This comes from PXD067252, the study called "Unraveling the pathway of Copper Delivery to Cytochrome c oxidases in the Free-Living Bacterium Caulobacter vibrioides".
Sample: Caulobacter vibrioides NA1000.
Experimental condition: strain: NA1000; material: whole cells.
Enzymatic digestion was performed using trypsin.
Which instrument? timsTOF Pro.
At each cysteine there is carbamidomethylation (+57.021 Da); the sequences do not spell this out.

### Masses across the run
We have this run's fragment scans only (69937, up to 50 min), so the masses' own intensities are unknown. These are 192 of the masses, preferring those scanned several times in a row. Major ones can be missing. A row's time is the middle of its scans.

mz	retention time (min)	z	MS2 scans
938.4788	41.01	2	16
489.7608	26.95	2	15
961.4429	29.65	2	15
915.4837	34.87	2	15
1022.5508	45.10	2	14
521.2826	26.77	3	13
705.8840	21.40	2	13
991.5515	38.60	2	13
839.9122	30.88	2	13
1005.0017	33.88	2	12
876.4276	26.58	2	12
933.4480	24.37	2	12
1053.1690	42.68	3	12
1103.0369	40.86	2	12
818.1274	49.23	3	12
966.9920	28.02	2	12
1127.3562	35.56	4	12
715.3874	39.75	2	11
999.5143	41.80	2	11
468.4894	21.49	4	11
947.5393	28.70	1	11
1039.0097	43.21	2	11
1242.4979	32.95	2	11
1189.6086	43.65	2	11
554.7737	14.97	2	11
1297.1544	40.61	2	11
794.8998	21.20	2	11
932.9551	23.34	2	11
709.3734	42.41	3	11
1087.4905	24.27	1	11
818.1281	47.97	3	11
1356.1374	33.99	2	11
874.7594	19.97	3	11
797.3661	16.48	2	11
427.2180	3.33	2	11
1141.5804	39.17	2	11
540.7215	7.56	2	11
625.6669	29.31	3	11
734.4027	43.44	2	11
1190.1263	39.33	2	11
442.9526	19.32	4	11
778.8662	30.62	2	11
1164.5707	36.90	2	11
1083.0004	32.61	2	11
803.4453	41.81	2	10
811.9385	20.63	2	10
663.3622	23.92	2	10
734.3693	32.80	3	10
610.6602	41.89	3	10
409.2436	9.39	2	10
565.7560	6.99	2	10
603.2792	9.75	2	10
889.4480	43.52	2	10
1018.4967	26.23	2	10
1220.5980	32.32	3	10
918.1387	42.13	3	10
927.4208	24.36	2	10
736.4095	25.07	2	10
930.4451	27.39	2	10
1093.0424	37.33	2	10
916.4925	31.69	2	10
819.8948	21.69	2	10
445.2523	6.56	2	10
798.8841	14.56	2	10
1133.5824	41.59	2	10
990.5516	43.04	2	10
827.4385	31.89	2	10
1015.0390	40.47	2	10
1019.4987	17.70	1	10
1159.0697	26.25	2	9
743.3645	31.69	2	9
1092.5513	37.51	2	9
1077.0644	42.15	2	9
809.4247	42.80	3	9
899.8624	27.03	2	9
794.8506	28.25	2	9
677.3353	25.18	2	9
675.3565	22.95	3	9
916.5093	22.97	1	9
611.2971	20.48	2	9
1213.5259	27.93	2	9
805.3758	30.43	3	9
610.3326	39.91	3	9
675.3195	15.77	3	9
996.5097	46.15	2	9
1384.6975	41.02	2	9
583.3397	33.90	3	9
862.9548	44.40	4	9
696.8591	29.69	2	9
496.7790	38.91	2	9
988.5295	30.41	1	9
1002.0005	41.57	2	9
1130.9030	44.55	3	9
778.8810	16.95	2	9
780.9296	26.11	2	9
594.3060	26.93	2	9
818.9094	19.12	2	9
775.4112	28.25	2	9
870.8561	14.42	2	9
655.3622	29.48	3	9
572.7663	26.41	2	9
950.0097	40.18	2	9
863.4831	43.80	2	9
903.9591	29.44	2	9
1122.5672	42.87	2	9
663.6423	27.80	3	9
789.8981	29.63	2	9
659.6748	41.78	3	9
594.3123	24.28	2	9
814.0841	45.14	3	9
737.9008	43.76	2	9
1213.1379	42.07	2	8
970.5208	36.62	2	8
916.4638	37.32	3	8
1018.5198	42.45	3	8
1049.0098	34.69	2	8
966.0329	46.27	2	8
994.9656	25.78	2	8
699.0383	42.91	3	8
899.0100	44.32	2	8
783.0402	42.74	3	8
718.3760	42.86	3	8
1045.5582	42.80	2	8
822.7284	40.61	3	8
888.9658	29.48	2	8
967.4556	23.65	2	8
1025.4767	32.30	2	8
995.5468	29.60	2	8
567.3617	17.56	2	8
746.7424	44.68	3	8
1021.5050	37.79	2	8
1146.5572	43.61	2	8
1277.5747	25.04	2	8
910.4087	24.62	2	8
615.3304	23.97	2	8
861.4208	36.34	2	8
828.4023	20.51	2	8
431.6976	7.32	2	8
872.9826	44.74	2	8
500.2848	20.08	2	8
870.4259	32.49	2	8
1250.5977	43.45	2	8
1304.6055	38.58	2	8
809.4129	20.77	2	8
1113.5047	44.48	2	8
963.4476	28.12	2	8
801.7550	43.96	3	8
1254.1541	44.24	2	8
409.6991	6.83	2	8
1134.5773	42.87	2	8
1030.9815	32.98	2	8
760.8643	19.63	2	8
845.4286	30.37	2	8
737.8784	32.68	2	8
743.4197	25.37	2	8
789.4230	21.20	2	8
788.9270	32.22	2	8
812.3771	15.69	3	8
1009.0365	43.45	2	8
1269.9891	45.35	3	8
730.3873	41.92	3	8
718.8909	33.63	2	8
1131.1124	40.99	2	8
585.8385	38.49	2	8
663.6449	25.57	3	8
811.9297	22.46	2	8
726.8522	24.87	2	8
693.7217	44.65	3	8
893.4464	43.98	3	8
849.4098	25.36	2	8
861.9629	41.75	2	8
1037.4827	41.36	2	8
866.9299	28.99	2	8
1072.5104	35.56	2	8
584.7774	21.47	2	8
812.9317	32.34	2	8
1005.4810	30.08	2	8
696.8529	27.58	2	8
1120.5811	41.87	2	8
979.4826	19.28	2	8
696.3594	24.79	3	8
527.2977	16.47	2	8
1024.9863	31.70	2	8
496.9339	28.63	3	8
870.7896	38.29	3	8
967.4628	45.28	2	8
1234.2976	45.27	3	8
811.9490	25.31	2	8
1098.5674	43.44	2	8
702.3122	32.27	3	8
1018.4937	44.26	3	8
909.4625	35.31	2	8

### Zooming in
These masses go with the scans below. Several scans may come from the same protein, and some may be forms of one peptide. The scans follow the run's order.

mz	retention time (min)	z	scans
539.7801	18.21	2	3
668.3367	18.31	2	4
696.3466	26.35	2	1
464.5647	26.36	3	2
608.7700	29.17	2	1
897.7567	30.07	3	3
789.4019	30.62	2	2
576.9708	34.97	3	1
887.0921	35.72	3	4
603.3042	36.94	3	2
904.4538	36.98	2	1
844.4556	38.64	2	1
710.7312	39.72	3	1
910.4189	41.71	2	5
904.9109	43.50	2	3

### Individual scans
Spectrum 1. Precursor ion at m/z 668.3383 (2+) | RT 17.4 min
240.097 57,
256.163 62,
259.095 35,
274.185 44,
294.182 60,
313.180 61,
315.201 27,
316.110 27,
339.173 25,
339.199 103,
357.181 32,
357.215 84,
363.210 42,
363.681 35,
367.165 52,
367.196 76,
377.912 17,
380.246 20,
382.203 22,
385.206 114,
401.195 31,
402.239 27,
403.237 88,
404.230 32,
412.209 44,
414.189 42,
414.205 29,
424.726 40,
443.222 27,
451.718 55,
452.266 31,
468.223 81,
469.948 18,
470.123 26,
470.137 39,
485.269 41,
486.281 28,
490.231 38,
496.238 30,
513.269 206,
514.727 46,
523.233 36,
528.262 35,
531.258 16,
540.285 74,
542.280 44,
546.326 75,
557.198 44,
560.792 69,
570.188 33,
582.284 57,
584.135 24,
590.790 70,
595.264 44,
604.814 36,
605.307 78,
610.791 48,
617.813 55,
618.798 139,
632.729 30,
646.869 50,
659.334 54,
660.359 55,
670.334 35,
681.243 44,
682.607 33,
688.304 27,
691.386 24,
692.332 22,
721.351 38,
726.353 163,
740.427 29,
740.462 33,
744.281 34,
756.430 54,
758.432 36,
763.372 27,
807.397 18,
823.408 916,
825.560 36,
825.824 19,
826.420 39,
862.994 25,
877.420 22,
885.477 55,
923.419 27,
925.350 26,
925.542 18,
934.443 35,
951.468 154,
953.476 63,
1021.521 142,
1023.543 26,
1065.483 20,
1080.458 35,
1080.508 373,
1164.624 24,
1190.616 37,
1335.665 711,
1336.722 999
First choice: VGVEQPGEHEVR - near certain
What each peak is: y7 823.408, prec 1335.665, y9 1080.508, b5 513.269, y6 726.353, y8 951.468, y11++ 618.798, b4 385.206, y3 403.237, a4 357.215, b4-H2O 367.196, y4 540.285, b3 256.163, prec-H2O++ 659.334, y7++ 412.209, y2 274.185, a5 485.269, b10-NH3++ 523.233, y6++ 363.681, y8-NH3 934.443, b5-NH3 496.238

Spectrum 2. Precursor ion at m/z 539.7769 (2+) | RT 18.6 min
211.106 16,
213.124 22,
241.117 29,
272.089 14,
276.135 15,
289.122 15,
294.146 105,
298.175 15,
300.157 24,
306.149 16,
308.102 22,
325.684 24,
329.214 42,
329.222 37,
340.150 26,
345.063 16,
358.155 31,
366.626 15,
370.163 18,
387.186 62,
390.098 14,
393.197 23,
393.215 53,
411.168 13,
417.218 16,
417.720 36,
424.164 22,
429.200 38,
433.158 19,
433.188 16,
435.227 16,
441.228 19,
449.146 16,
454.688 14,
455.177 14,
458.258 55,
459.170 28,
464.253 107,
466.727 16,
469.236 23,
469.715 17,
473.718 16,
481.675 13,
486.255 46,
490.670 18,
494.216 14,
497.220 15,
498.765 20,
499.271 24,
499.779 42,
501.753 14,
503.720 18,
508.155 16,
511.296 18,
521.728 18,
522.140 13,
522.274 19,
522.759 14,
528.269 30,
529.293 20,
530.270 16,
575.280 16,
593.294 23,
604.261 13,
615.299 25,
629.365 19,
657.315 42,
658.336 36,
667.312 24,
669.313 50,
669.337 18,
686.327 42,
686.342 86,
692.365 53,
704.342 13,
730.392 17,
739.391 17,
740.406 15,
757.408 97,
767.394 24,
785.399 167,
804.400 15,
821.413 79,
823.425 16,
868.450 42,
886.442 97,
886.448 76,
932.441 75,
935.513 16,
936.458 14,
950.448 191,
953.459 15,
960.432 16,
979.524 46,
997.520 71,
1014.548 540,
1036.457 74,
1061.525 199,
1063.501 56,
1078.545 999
First choice: KEEVEAVM(ox)K - near certain
What each peak is: prec 1078.545, y8 950.448, b7 785.399, y4 464.253, y2 294.146, a7 757.408, b6 686.342, y7 821.413, y8-CH4SO 886.448, b8 932.441, b3 387.186, a4 458.258, y3 393.215, y6 692.365, b6-NH3 669.313, b4 486.255, int EVEA 429.200, a6 658.336, b2-NH3 241.117, b5 615.299, b7-H2O 767.394, int VEA 300.157, b4-NH3 469.236, y5 593.294, b3-NH3 370.163, b8++ 466.727, y5-H2O 575.280, y2-H2O 276.135

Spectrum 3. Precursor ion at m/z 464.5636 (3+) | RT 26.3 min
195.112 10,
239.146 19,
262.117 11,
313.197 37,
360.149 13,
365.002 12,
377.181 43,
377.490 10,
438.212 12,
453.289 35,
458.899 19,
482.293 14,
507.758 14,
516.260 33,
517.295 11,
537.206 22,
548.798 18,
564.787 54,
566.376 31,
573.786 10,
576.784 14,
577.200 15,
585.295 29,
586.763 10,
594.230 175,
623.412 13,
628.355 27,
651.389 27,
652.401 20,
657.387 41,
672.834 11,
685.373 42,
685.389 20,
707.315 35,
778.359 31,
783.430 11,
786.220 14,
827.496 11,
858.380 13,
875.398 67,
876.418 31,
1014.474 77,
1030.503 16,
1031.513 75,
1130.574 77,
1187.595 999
First choice: GFGVRPALGCSDR - very likely
What each peak is: y11 1187.595, y5 594.230, y10 1130.574, y9-NH3 1014.474, y9 1031.513, y8 875.398, y3 377.181, b7 685.373, a7 657.387, int GVR 313.197, y6 707.315, y9++ 516.260, y7 778.359, y11-H2O++ 585.295, y4 537.206, prec-NH3+++ 458.899, y5-NH3 577.200, y3-NH3 360.149, y8-NH3 858.380, y8++ 438.212, b3 262.117, b5 517.295

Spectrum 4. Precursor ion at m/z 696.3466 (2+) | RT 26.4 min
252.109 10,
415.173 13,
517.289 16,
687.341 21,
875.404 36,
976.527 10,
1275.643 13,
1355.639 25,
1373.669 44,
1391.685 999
First choice: GFGVRPALGCSDR - toss-up
What each peak is: prec 1391.685, y8 875.404, prec-H2O++ 687.341, b5 517.289

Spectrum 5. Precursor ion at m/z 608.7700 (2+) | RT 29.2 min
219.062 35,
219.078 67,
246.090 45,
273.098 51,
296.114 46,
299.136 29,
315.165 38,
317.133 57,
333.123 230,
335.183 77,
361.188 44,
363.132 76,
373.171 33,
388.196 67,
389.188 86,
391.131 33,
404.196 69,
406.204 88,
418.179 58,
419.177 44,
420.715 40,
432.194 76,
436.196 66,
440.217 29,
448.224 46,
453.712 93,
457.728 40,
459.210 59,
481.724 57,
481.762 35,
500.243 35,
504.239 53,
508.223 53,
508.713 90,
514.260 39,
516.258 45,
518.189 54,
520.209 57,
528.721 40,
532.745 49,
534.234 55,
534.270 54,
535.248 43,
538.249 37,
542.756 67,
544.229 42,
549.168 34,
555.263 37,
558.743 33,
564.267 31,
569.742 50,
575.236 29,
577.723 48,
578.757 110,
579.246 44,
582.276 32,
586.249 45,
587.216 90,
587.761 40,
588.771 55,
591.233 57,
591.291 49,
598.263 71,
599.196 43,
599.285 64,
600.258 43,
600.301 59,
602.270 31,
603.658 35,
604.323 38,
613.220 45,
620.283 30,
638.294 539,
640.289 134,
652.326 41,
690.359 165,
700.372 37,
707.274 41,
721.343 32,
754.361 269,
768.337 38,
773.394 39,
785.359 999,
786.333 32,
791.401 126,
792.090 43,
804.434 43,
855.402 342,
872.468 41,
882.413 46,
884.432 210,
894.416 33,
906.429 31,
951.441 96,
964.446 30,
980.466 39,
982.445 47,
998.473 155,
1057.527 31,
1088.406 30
First choice: SMNVFTTTCR - very likely
What each peak is: y6 785.359, y5 638.294, b3 333.123, y7 884.432, y8 998.473, b4 432.194, a4 404.196, b2 219.078, y3 436.196, y3-H2O 418.179, y4-NH3 520.209, b8 882.413, int NVF 361.188, y3-NH3 419.177, prec-NH3++ 600.258, y8-H2O 980.466, y6-NH3 768.337, y5-H2O 620.283
Likely also present: TTCTGVEM(ox)FR, 2+, precursor 609.27. Ions: b3 363.132, y4 598.263, y6 754.361, y7 855.402

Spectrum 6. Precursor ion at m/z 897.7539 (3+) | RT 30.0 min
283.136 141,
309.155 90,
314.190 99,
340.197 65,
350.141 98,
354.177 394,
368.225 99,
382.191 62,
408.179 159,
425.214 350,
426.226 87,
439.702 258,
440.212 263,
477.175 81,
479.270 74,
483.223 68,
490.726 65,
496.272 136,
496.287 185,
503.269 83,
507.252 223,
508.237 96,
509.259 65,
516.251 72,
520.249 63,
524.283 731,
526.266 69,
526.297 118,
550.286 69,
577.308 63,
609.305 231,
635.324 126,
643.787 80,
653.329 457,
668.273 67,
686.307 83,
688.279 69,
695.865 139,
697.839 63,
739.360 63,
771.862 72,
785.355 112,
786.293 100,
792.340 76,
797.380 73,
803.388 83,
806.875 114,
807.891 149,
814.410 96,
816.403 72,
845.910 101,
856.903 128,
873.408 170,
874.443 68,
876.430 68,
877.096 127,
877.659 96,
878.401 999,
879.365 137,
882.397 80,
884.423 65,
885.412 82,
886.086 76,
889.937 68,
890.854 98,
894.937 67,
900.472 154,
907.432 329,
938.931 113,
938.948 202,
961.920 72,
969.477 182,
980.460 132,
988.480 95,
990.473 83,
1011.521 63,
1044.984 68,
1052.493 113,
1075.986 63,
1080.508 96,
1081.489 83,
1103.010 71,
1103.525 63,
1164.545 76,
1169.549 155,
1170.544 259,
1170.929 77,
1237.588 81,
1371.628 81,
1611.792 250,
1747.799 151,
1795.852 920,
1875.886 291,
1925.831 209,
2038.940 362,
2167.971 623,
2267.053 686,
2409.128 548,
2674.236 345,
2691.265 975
First choice: GPQAAVEYGAAHGALAM(ox)TTPGDTSM(ox)VR - very likely
What each peak is: y8 878.401, prec 2691.265, b19-H2O 1795.852, b6 524.283, y22 2267.053, y21 2167.971, y24 2409.128, b7 653.329, b4 354.177, y20 2038.940, b5 425.214, b19++ 907.432, y19 1875.886, y8++ 439.702, y5 609.305, b6-NH3 507.252, a6 496.287, b9 873.408, y23++ 1169.549, y17 1747.799, b3 283.136, b18++ 856.903, b7-H2O 635.324, int M(ox)TT 350.141, y8-CH4SO 814.410, y10 1080.508, b17-H2O++ 797.380, b8 816.403, y21-NH3++ 1075.986

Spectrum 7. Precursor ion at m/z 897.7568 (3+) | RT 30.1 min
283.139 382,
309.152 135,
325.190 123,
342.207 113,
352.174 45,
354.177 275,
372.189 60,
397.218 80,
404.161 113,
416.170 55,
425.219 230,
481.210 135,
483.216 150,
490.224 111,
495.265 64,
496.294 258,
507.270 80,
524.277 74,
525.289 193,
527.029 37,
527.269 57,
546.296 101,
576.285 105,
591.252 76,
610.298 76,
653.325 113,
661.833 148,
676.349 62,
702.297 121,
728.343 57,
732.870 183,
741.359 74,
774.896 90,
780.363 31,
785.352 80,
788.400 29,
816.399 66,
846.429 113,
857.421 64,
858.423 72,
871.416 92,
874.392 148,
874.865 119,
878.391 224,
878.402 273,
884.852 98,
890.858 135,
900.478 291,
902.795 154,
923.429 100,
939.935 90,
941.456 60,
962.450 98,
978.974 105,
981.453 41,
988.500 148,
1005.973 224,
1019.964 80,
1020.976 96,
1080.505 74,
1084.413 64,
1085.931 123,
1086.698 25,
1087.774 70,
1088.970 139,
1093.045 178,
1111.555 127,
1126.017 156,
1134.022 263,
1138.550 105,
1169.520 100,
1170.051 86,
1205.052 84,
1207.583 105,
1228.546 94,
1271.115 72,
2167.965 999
The same precursor as scan 6 and at about the same time. Recurring here: scan 6's b4, b5, b6, b7, b8, y8, y10 and y21.
First choice: GPQAAVEYGAAHGALAM(ox)TTPGDTSM(ox)VR - very likely
What each peak is: y21 2167.965, b3 283.139, b4 354.177, y8 878.402, y22++ 1134.022, b5 425.219, b16++ 732.870, y17++ 874.392, b7 653.325, y9++ 490.224, y24++ 1205.052, a5 397.218, y20++ 1019.964, b6 524.277, y10 1080.505, b8 816.399

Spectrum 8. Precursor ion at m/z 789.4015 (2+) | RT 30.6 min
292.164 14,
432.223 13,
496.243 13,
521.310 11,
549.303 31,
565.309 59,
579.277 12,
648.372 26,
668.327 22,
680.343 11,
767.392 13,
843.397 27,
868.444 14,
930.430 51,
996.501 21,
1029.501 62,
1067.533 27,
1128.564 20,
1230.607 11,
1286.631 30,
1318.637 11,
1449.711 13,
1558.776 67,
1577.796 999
First choice: KYGTVVSYDLNYR - near certain
What each peak is: prec 1577.796, y8 1029.501, y4 565.309, y7 930.430, b5 549.303, y11 1286.631, y6 843.397, b6 648.372, y9 1128.564, b2 292.164, y12 1449.711, b4-H2O 432.223, a5 521.310, y5 680.343

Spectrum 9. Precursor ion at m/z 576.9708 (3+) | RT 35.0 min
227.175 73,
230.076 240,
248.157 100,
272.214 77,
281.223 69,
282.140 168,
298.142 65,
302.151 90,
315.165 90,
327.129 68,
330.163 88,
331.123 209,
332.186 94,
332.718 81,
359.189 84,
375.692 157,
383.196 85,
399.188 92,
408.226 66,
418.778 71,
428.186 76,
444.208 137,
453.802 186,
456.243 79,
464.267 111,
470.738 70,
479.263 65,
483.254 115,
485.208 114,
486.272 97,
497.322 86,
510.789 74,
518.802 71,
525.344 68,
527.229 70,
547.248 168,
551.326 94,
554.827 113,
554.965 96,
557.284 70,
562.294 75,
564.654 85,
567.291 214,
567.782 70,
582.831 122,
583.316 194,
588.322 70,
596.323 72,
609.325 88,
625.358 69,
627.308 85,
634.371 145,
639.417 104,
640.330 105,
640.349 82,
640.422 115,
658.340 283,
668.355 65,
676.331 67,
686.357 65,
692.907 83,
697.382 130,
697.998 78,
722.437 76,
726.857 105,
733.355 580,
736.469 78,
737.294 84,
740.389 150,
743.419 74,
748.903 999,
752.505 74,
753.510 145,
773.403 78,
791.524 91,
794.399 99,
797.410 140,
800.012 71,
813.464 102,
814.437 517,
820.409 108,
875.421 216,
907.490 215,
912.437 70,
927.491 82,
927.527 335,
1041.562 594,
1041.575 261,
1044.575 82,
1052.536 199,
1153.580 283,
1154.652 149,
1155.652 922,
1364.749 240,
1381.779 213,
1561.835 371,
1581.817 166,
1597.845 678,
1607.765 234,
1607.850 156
First choice: MTDNILNIRPPSETK - near certain
What each peak is: y13++ 748.903, y14 1597.845, y7 814.437, y8 927.527, y6 658.340, y9 1041.575, y12-NH3 1364.749, y12 1381.779, int TDN 331.123, y13-NH3++ 740.389, y10 1154.652, y11++ 634.371, y7-NH3 797.410, int TDNI 444.208, y8++ 464.267, y6-H2O 640.330, y2 248.157, int LNIR 497.322, y3-H2O 359.189, int DNIL 456.243, y11-H2O++ 625.358

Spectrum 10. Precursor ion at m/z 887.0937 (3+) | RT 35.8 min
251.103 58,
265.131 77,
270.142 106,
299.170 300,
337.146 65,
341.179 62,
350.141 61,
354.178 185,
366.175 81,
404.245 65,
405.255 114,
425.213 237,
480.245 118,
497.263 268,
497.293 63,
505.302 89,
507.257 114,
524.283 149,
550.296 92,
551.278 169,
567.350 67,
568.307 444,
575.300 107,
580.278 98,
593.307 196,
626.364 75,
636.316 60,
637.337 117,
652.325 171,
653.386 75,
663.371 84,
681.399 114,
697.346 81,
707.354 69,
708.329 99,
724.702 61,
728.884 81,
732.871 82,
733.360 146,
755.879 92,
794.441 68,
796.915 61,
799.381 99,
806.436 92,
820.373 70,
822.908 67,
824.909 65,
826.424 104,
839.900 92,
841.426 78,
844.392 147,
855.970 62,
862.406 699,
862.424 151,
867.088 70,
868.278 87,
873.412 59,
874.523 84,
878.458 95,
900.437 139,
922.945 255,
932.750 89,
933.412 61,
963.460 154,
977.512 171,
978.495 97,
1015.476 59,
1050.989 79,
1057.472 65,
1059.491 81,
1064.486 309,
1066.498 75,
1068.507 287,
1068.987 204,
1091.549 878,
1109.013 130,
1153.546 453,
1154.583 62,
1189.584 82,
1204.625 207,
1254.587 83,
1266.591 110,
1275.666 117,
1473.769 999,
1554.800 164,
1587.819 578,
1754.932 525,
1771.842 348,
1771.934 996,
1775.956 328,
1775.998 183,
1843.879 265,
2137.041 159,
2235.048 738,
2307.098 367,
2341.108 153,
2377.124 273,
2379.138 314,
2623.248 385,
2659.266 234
Compared with scan 6, the neutral mass is about 31.98 Da lighter. Shared peaks include that scan's b4, b5, b6 and b9. Moved by the same mass, divided by the ion's charge: that scan's y19 to 1843.879, y22 to 2235.048, y23++ to 1153.546, y24 to 2377.124.
First choice: GPQAAVEYGAAHGALAMTTPGDTSMVR - near certain
What each peak is: y22 2235.048, y8 862.406, y23++ 1153.546, y10 1064.486, y21++ 1068.507, y24 2377.124, y19 1843.879, b5 425.213, prec 2659.266, y5 593.307, b4 354.178, y9 963.460, b6 524.283, y8-H2O 844.392, y22-H2O++ 1109.013, b6-NH3 507.257, y12 1266.591, y5-H2O 575.300, y6 708.329, b18-H2O++ 839.900, b16++ 732.871, b15++ 697.346, y21-H2O++ 1059.491, b3-H2O 265.131, y16++ 822.908, b4-NH3 337.146, b9 873.412, b11 1015.476

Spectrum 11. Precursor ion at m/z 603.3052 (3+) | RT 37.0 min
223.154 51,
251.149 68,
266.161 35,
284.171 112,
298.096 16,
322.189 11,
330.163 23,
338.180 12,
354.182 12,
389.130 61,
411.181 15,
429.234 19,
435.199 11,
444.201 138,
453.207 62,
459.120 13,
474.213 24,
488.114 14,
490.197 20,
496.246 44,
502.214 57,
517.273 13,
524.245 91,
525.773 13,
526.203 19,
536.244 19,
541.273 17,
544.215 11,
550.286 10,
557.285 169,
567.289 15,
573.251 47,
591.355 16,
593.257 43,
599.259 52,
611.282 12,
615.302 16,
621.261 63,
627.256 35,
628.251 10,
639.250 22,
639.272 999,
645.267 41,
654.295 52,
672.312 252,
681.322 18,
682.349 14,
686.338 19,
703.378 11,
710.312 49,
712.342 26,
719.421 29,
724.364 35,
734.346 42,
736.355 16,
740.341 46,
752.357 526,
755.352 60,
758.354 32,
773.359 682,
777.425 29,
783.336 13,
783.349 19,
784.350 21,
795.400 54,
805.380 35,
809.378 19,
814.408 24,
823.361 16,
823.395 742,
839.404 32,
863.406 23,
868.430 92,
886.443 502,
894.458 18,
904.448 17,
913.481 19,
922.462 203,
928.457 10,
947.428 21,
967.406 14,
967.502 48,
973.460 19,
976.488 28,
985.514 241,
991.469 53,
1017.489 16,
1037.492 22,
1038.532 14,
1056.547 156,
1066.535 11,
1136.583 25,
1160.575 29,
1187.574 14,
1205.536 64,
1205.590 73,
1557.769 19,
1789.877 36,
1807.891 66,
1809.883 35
First choice: HISDADIAVLTDLCHK - near certain
What each peak is: b6 639.272, b8 823.395, y6 773.359, b7 752.357, y7 886.443, y5 672.312, y8 985.514, b9 922.462, y4 557.285, y9 1056.547, y3 444.201, y2 284.171, y7-H2O 868.430, b5 524.245, b2 251.149, prec 1807.891, b6-H2O 621.261, b4 453.207, int SDAD 389.130, y6-H2O 755.352, a8 795.400, y5-H2O 654.295, a2 223.154, y8-H2O 967.502, a5 496.246, b7-H2O 734.346, y2-H2O 266.161, b8-H2O 805.380, a7 724.364, b11 1136.583, int LTD 330.163, int TDLC 490.197, int DLCH 526.203, int VLTD 429.234, b9-H2O 904.448, int CH 298.096, int LCH 411.181, y9-H2O 1038.532, b3 338.180, b4-H2O 435.199

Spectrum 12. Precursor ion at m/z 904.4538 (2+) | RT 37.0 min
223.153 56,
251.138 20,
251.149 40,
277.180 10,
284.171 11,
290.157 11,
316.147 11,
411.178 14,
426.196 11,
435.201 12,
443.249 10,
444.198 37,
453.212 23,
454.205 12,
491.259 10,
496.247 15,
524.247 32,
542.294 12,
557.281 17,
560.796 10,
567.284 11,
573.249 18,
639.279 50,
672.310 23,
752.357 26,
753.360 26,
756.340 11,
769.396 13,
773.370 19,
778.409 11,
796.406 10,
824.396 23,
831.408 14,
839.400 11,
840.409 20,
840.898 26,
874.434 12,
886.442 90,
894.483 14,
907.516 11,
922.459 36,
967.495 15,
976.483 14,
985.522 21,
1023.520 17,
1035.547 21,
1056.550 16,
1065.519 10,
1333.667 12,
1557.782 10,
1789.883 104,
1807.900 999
The same neutral mass as scan 11, in a different charge state and at about the same time. Recurring here: that scan's y2, y3, y4, y5, y6, y7, y8 and y9.
First choice: HISDADIAVLTDLCHK - near certain
What each peak is: prec 1807.900, y7 886.442, a2 223.153, b6 639.279, b2 251.149, y3 444.198, b9 922.459, b5 524.247, b7 752.357, b4 453.212, y5 672.310, b10 1035.547, y8 985.522, y6 773.370, y4 557.281, y9 1056.550, y8-H2O 967.495, int LCH 411.178, b15++ 831.408, b4-H2O 435.201, y2 284.171, y6-NH3 756.340, int LTDL 443.249, y14 1557.782

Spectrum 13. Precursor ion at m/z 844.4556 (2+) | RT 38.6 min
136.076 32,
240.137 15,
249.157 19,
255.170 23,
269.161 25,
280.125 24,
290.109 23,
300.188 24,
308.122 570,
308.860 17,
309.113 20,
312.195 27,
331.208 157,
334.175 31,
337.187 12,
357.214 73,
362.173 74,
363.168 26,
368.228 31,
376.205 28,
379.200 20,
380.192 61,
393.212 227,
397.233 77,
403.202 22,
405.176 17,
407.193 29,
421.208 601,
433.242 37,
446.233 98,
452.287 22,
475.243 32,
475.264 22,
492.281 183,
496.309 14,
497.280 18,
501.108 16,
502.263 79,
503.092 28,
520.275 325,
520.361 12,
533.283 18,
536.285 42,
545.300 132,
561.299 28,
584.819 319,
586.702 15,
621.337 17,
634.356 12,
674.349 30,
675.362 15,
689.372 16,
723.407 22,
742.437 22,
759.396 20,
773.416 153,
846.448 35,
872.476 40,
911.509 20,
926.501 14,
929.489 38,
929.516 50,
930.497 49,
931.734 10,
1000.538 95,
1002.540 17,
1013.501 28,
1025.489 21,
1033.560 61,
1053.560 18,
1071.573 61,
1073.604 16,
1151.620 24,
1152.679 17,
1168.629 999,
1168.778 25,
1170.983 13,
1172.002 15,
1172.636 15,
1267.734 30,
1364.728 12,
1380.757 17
First choice: unidentified

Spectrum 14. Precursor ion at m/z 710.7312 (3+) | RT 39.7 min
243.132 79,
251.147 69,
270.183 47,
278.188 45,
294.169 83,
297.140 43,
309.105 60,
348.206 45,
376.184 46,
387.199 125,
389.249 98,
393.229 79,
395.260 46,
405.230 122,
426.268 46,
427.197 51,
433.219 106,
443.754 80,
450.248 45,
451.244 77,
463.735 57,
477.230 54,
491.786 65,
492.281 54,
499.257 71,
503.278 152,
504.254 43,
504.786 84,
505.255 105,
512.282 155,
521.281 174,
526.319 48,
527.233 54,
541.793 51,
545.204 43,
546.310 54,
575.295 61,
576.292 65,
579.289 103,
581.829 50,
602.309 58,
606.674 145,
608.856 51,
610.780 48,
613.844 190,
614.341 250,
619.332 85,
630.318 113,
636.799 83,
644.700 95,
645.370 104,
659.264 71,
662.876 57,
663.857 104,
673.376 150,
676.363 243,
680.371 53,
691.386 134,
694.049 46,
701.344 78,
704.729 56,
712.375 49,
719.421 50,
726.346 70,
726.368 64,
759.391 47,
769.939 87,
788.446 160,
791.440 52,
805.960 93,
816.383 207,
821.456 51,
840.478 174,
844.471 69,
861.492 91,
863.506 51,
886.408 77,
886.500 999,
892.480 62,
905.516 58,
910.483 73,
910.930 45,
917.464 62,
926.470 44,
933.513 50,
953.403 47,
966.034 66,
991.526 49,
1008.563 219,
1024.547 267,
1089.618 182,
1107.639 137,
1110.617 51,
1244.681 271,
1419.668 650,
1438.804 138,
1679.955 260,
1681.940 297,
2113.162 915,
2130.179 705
First choice: QALHAAVLGFVHPITGETLR - near certain
What each peak is: y8 886.500, prec 2130.179, b12 1244.681, b12-NH3++ 614.341, y6 676.363, b10 1008.563, b12-H2O++ 613.844, b11-H2O 1089.618, b5 521.281, y9++ 512.282, b5-H2O 503.278, b7-H2O 673.376, y17+++ 606.674, b11 1107.639, b7 691.386, b4-NH3 433.219, y12++ 663.857, y3 389.249, b9 861.492, y14++ 769.939, b10++ 504.786, y8++ 443.754, b9-NH3 844.471, y18++ 966.034, b6-NH3 575.295, prec-H2O+++ 704.729, b10-NH3 991.526, int VLG 270.183, int HPI 348.206, b4 450.248, b5-NH3 504.254

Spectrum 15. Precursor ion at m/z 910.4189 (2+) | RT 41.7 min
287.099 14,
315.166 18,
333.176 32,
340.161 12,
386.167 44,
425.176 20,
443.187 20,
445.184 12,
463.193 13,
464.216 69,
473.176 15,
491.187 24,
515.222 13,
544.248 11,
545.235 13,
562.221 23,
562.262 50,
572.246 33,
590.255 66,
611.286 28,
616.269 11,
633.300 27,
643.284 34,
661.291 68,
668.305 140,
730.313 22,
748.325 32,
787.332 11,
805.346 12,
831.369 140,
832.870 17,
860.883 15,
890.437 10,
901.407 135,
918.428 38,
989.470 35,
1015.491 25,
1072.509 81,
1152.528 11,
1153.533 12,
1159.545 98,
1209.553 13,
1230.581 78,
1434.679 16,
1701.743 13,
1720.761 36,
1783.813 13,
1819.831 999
First choice: VGGGDGFASGLAYGFMEGK - near certain
What each peak is: prec 1819.831, y6 668.305, y7 831.369, prec-H2O++ 901.407, y11 1159.545, y10 1072.509, y12 1230.581, y4 464.216, b8 661.291, b7 590.255, a7 562.262, b5 386.167, b11 918.428, y18 1720.761, b12 989.470, b8-H2O 643.284, b7-H2O 572.246, b9 748.325, y3 333.176, y5 611.286, a8 633.300, y9 1015.491, b9-H2O 730.313, b6-H2O 425.176, b6 443.187, y3-H2O 315.166, y14 1434.679, y18++ 860.883, int GGGD 287.099, b14 1209.553, b10 805.346, b13 isotope 1153.533, b10-H2O 787.332, b13 1152.528, a11 890.437

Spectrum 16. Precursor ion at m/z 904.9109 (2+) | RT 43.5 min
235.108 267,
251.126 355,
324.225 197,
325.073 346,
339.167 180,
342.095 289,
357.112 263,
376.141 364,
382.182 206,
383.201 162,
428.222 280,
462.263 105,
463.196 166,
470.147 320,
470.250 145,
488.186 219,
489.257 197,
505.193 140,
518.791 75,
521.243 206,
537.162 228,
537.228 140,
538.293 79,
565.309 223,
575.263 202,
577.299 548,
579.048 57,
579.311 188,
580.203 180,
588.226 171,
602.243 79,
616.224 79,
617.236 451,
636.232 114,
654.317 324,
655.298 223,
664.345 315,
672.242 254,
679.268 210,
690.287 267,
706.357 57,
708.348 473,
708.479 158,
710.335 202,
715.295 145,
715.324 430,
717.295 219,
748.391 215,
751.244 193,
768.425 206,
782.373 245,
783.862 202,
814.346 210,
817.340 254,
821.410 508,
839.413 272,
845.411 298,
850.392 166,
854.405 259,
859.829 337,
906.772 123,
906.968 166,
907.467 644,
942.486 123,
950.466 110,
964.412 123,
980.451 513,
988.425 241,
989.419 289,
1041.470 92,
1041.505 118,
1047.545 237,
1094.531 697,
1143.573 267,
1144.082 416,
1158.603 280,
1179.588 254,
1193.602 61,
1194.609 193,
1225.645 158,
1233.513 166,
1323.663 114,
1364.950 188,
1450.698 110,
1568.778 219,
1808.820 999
First choice: DQDQEVLCLMDSVTR - near certain
What each peak is: prec 1808.820, y9 1094.531, y5 577.299, y7 821.410, y6 708.348, b4-NH3 470.147, b3-NH3 342.095, a5 588.226, b6 715.295, y8-NH3 964.412, y12 1450.698, y4 462.263, b5 616.224, y10 1193.602

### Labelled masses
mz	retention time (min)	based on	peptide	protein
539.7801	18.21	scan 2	KEEVEAVM(ox)K	2-dehydro-3-deoxygluconokinase (A0A0H3C7R2)
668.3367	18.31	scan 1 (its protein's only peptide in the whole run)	VGVEQPGEHEVR	Conserved hypothetical membrane protein (A0A0H3CG67) (rests on one peptide)
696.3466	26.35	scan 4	GFGVRPALGCSDR (uncertain)	2-dehydro-3-deoxygluconokinase (A0A0H3C7R2), if the peptide is right
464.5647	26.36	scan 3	GFGVRPALGCSDR	2-dehydro-3-deoxygluconokinase (A0A0H3C7R2)
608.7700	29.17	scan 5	SMNVFTTTCR	fliI
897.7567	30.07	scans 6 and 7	GPQAAVEYGAAHGALAM(ox)TTPGDTSM(ox)VR	2-dehydro-3-deoxygluconokinase (A0A0H3C7R2)
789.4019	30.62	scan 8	KYGTVVSYDLNYR	2-dehydro-3-deoxygluconokinase (A0A0H3C7R2)
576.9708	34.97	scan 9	MTDNILNIRPPSETK	2-dehydro-3-deoxygluconokinase (A0A0H3C7R2)
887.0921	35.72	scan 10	GPQAAVEYGAAHGALAMTTPGDTSMVR	2-dehydro-3-deoxygluconokinase (A0A0H3C7R2)
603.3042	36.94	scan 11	HISDADIAVLTDLCHK	pdxJ
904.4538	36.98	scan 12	HISDADIAVLTDLCHK	pdxJ
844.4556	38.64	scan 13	no label	-
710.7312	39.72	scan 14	QALHAAVLGFVHPITGETLR	Pseudouridine synthase (A0A0H3C4T0)
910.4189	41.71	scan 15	VGGGDGFASGLAYGFMEGK	2-dehydro-3-deoxygluconokinase (A0A0H3C7R2)
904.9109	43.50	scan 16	DQDQEVLCLMDSVTR	fliI

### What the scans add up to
- Scans 2, 3, 6, 7, 8, 9, 10 and 15: 6 peptides of 2-dehydro-3-deoxygluconokinase (CCNA_01563, A0A0H3C7R2). These scans cover residues 1-15, 115-127, 180-192 and 306-360 of its 368 residues. Scan 4 may belong here too.
- Scans 5 and 16: 2 peptides of Flagellum-specific ATP synthase (fliI, B8H363). These scans cover residues 147-156 and 244-258 of its 444 residues.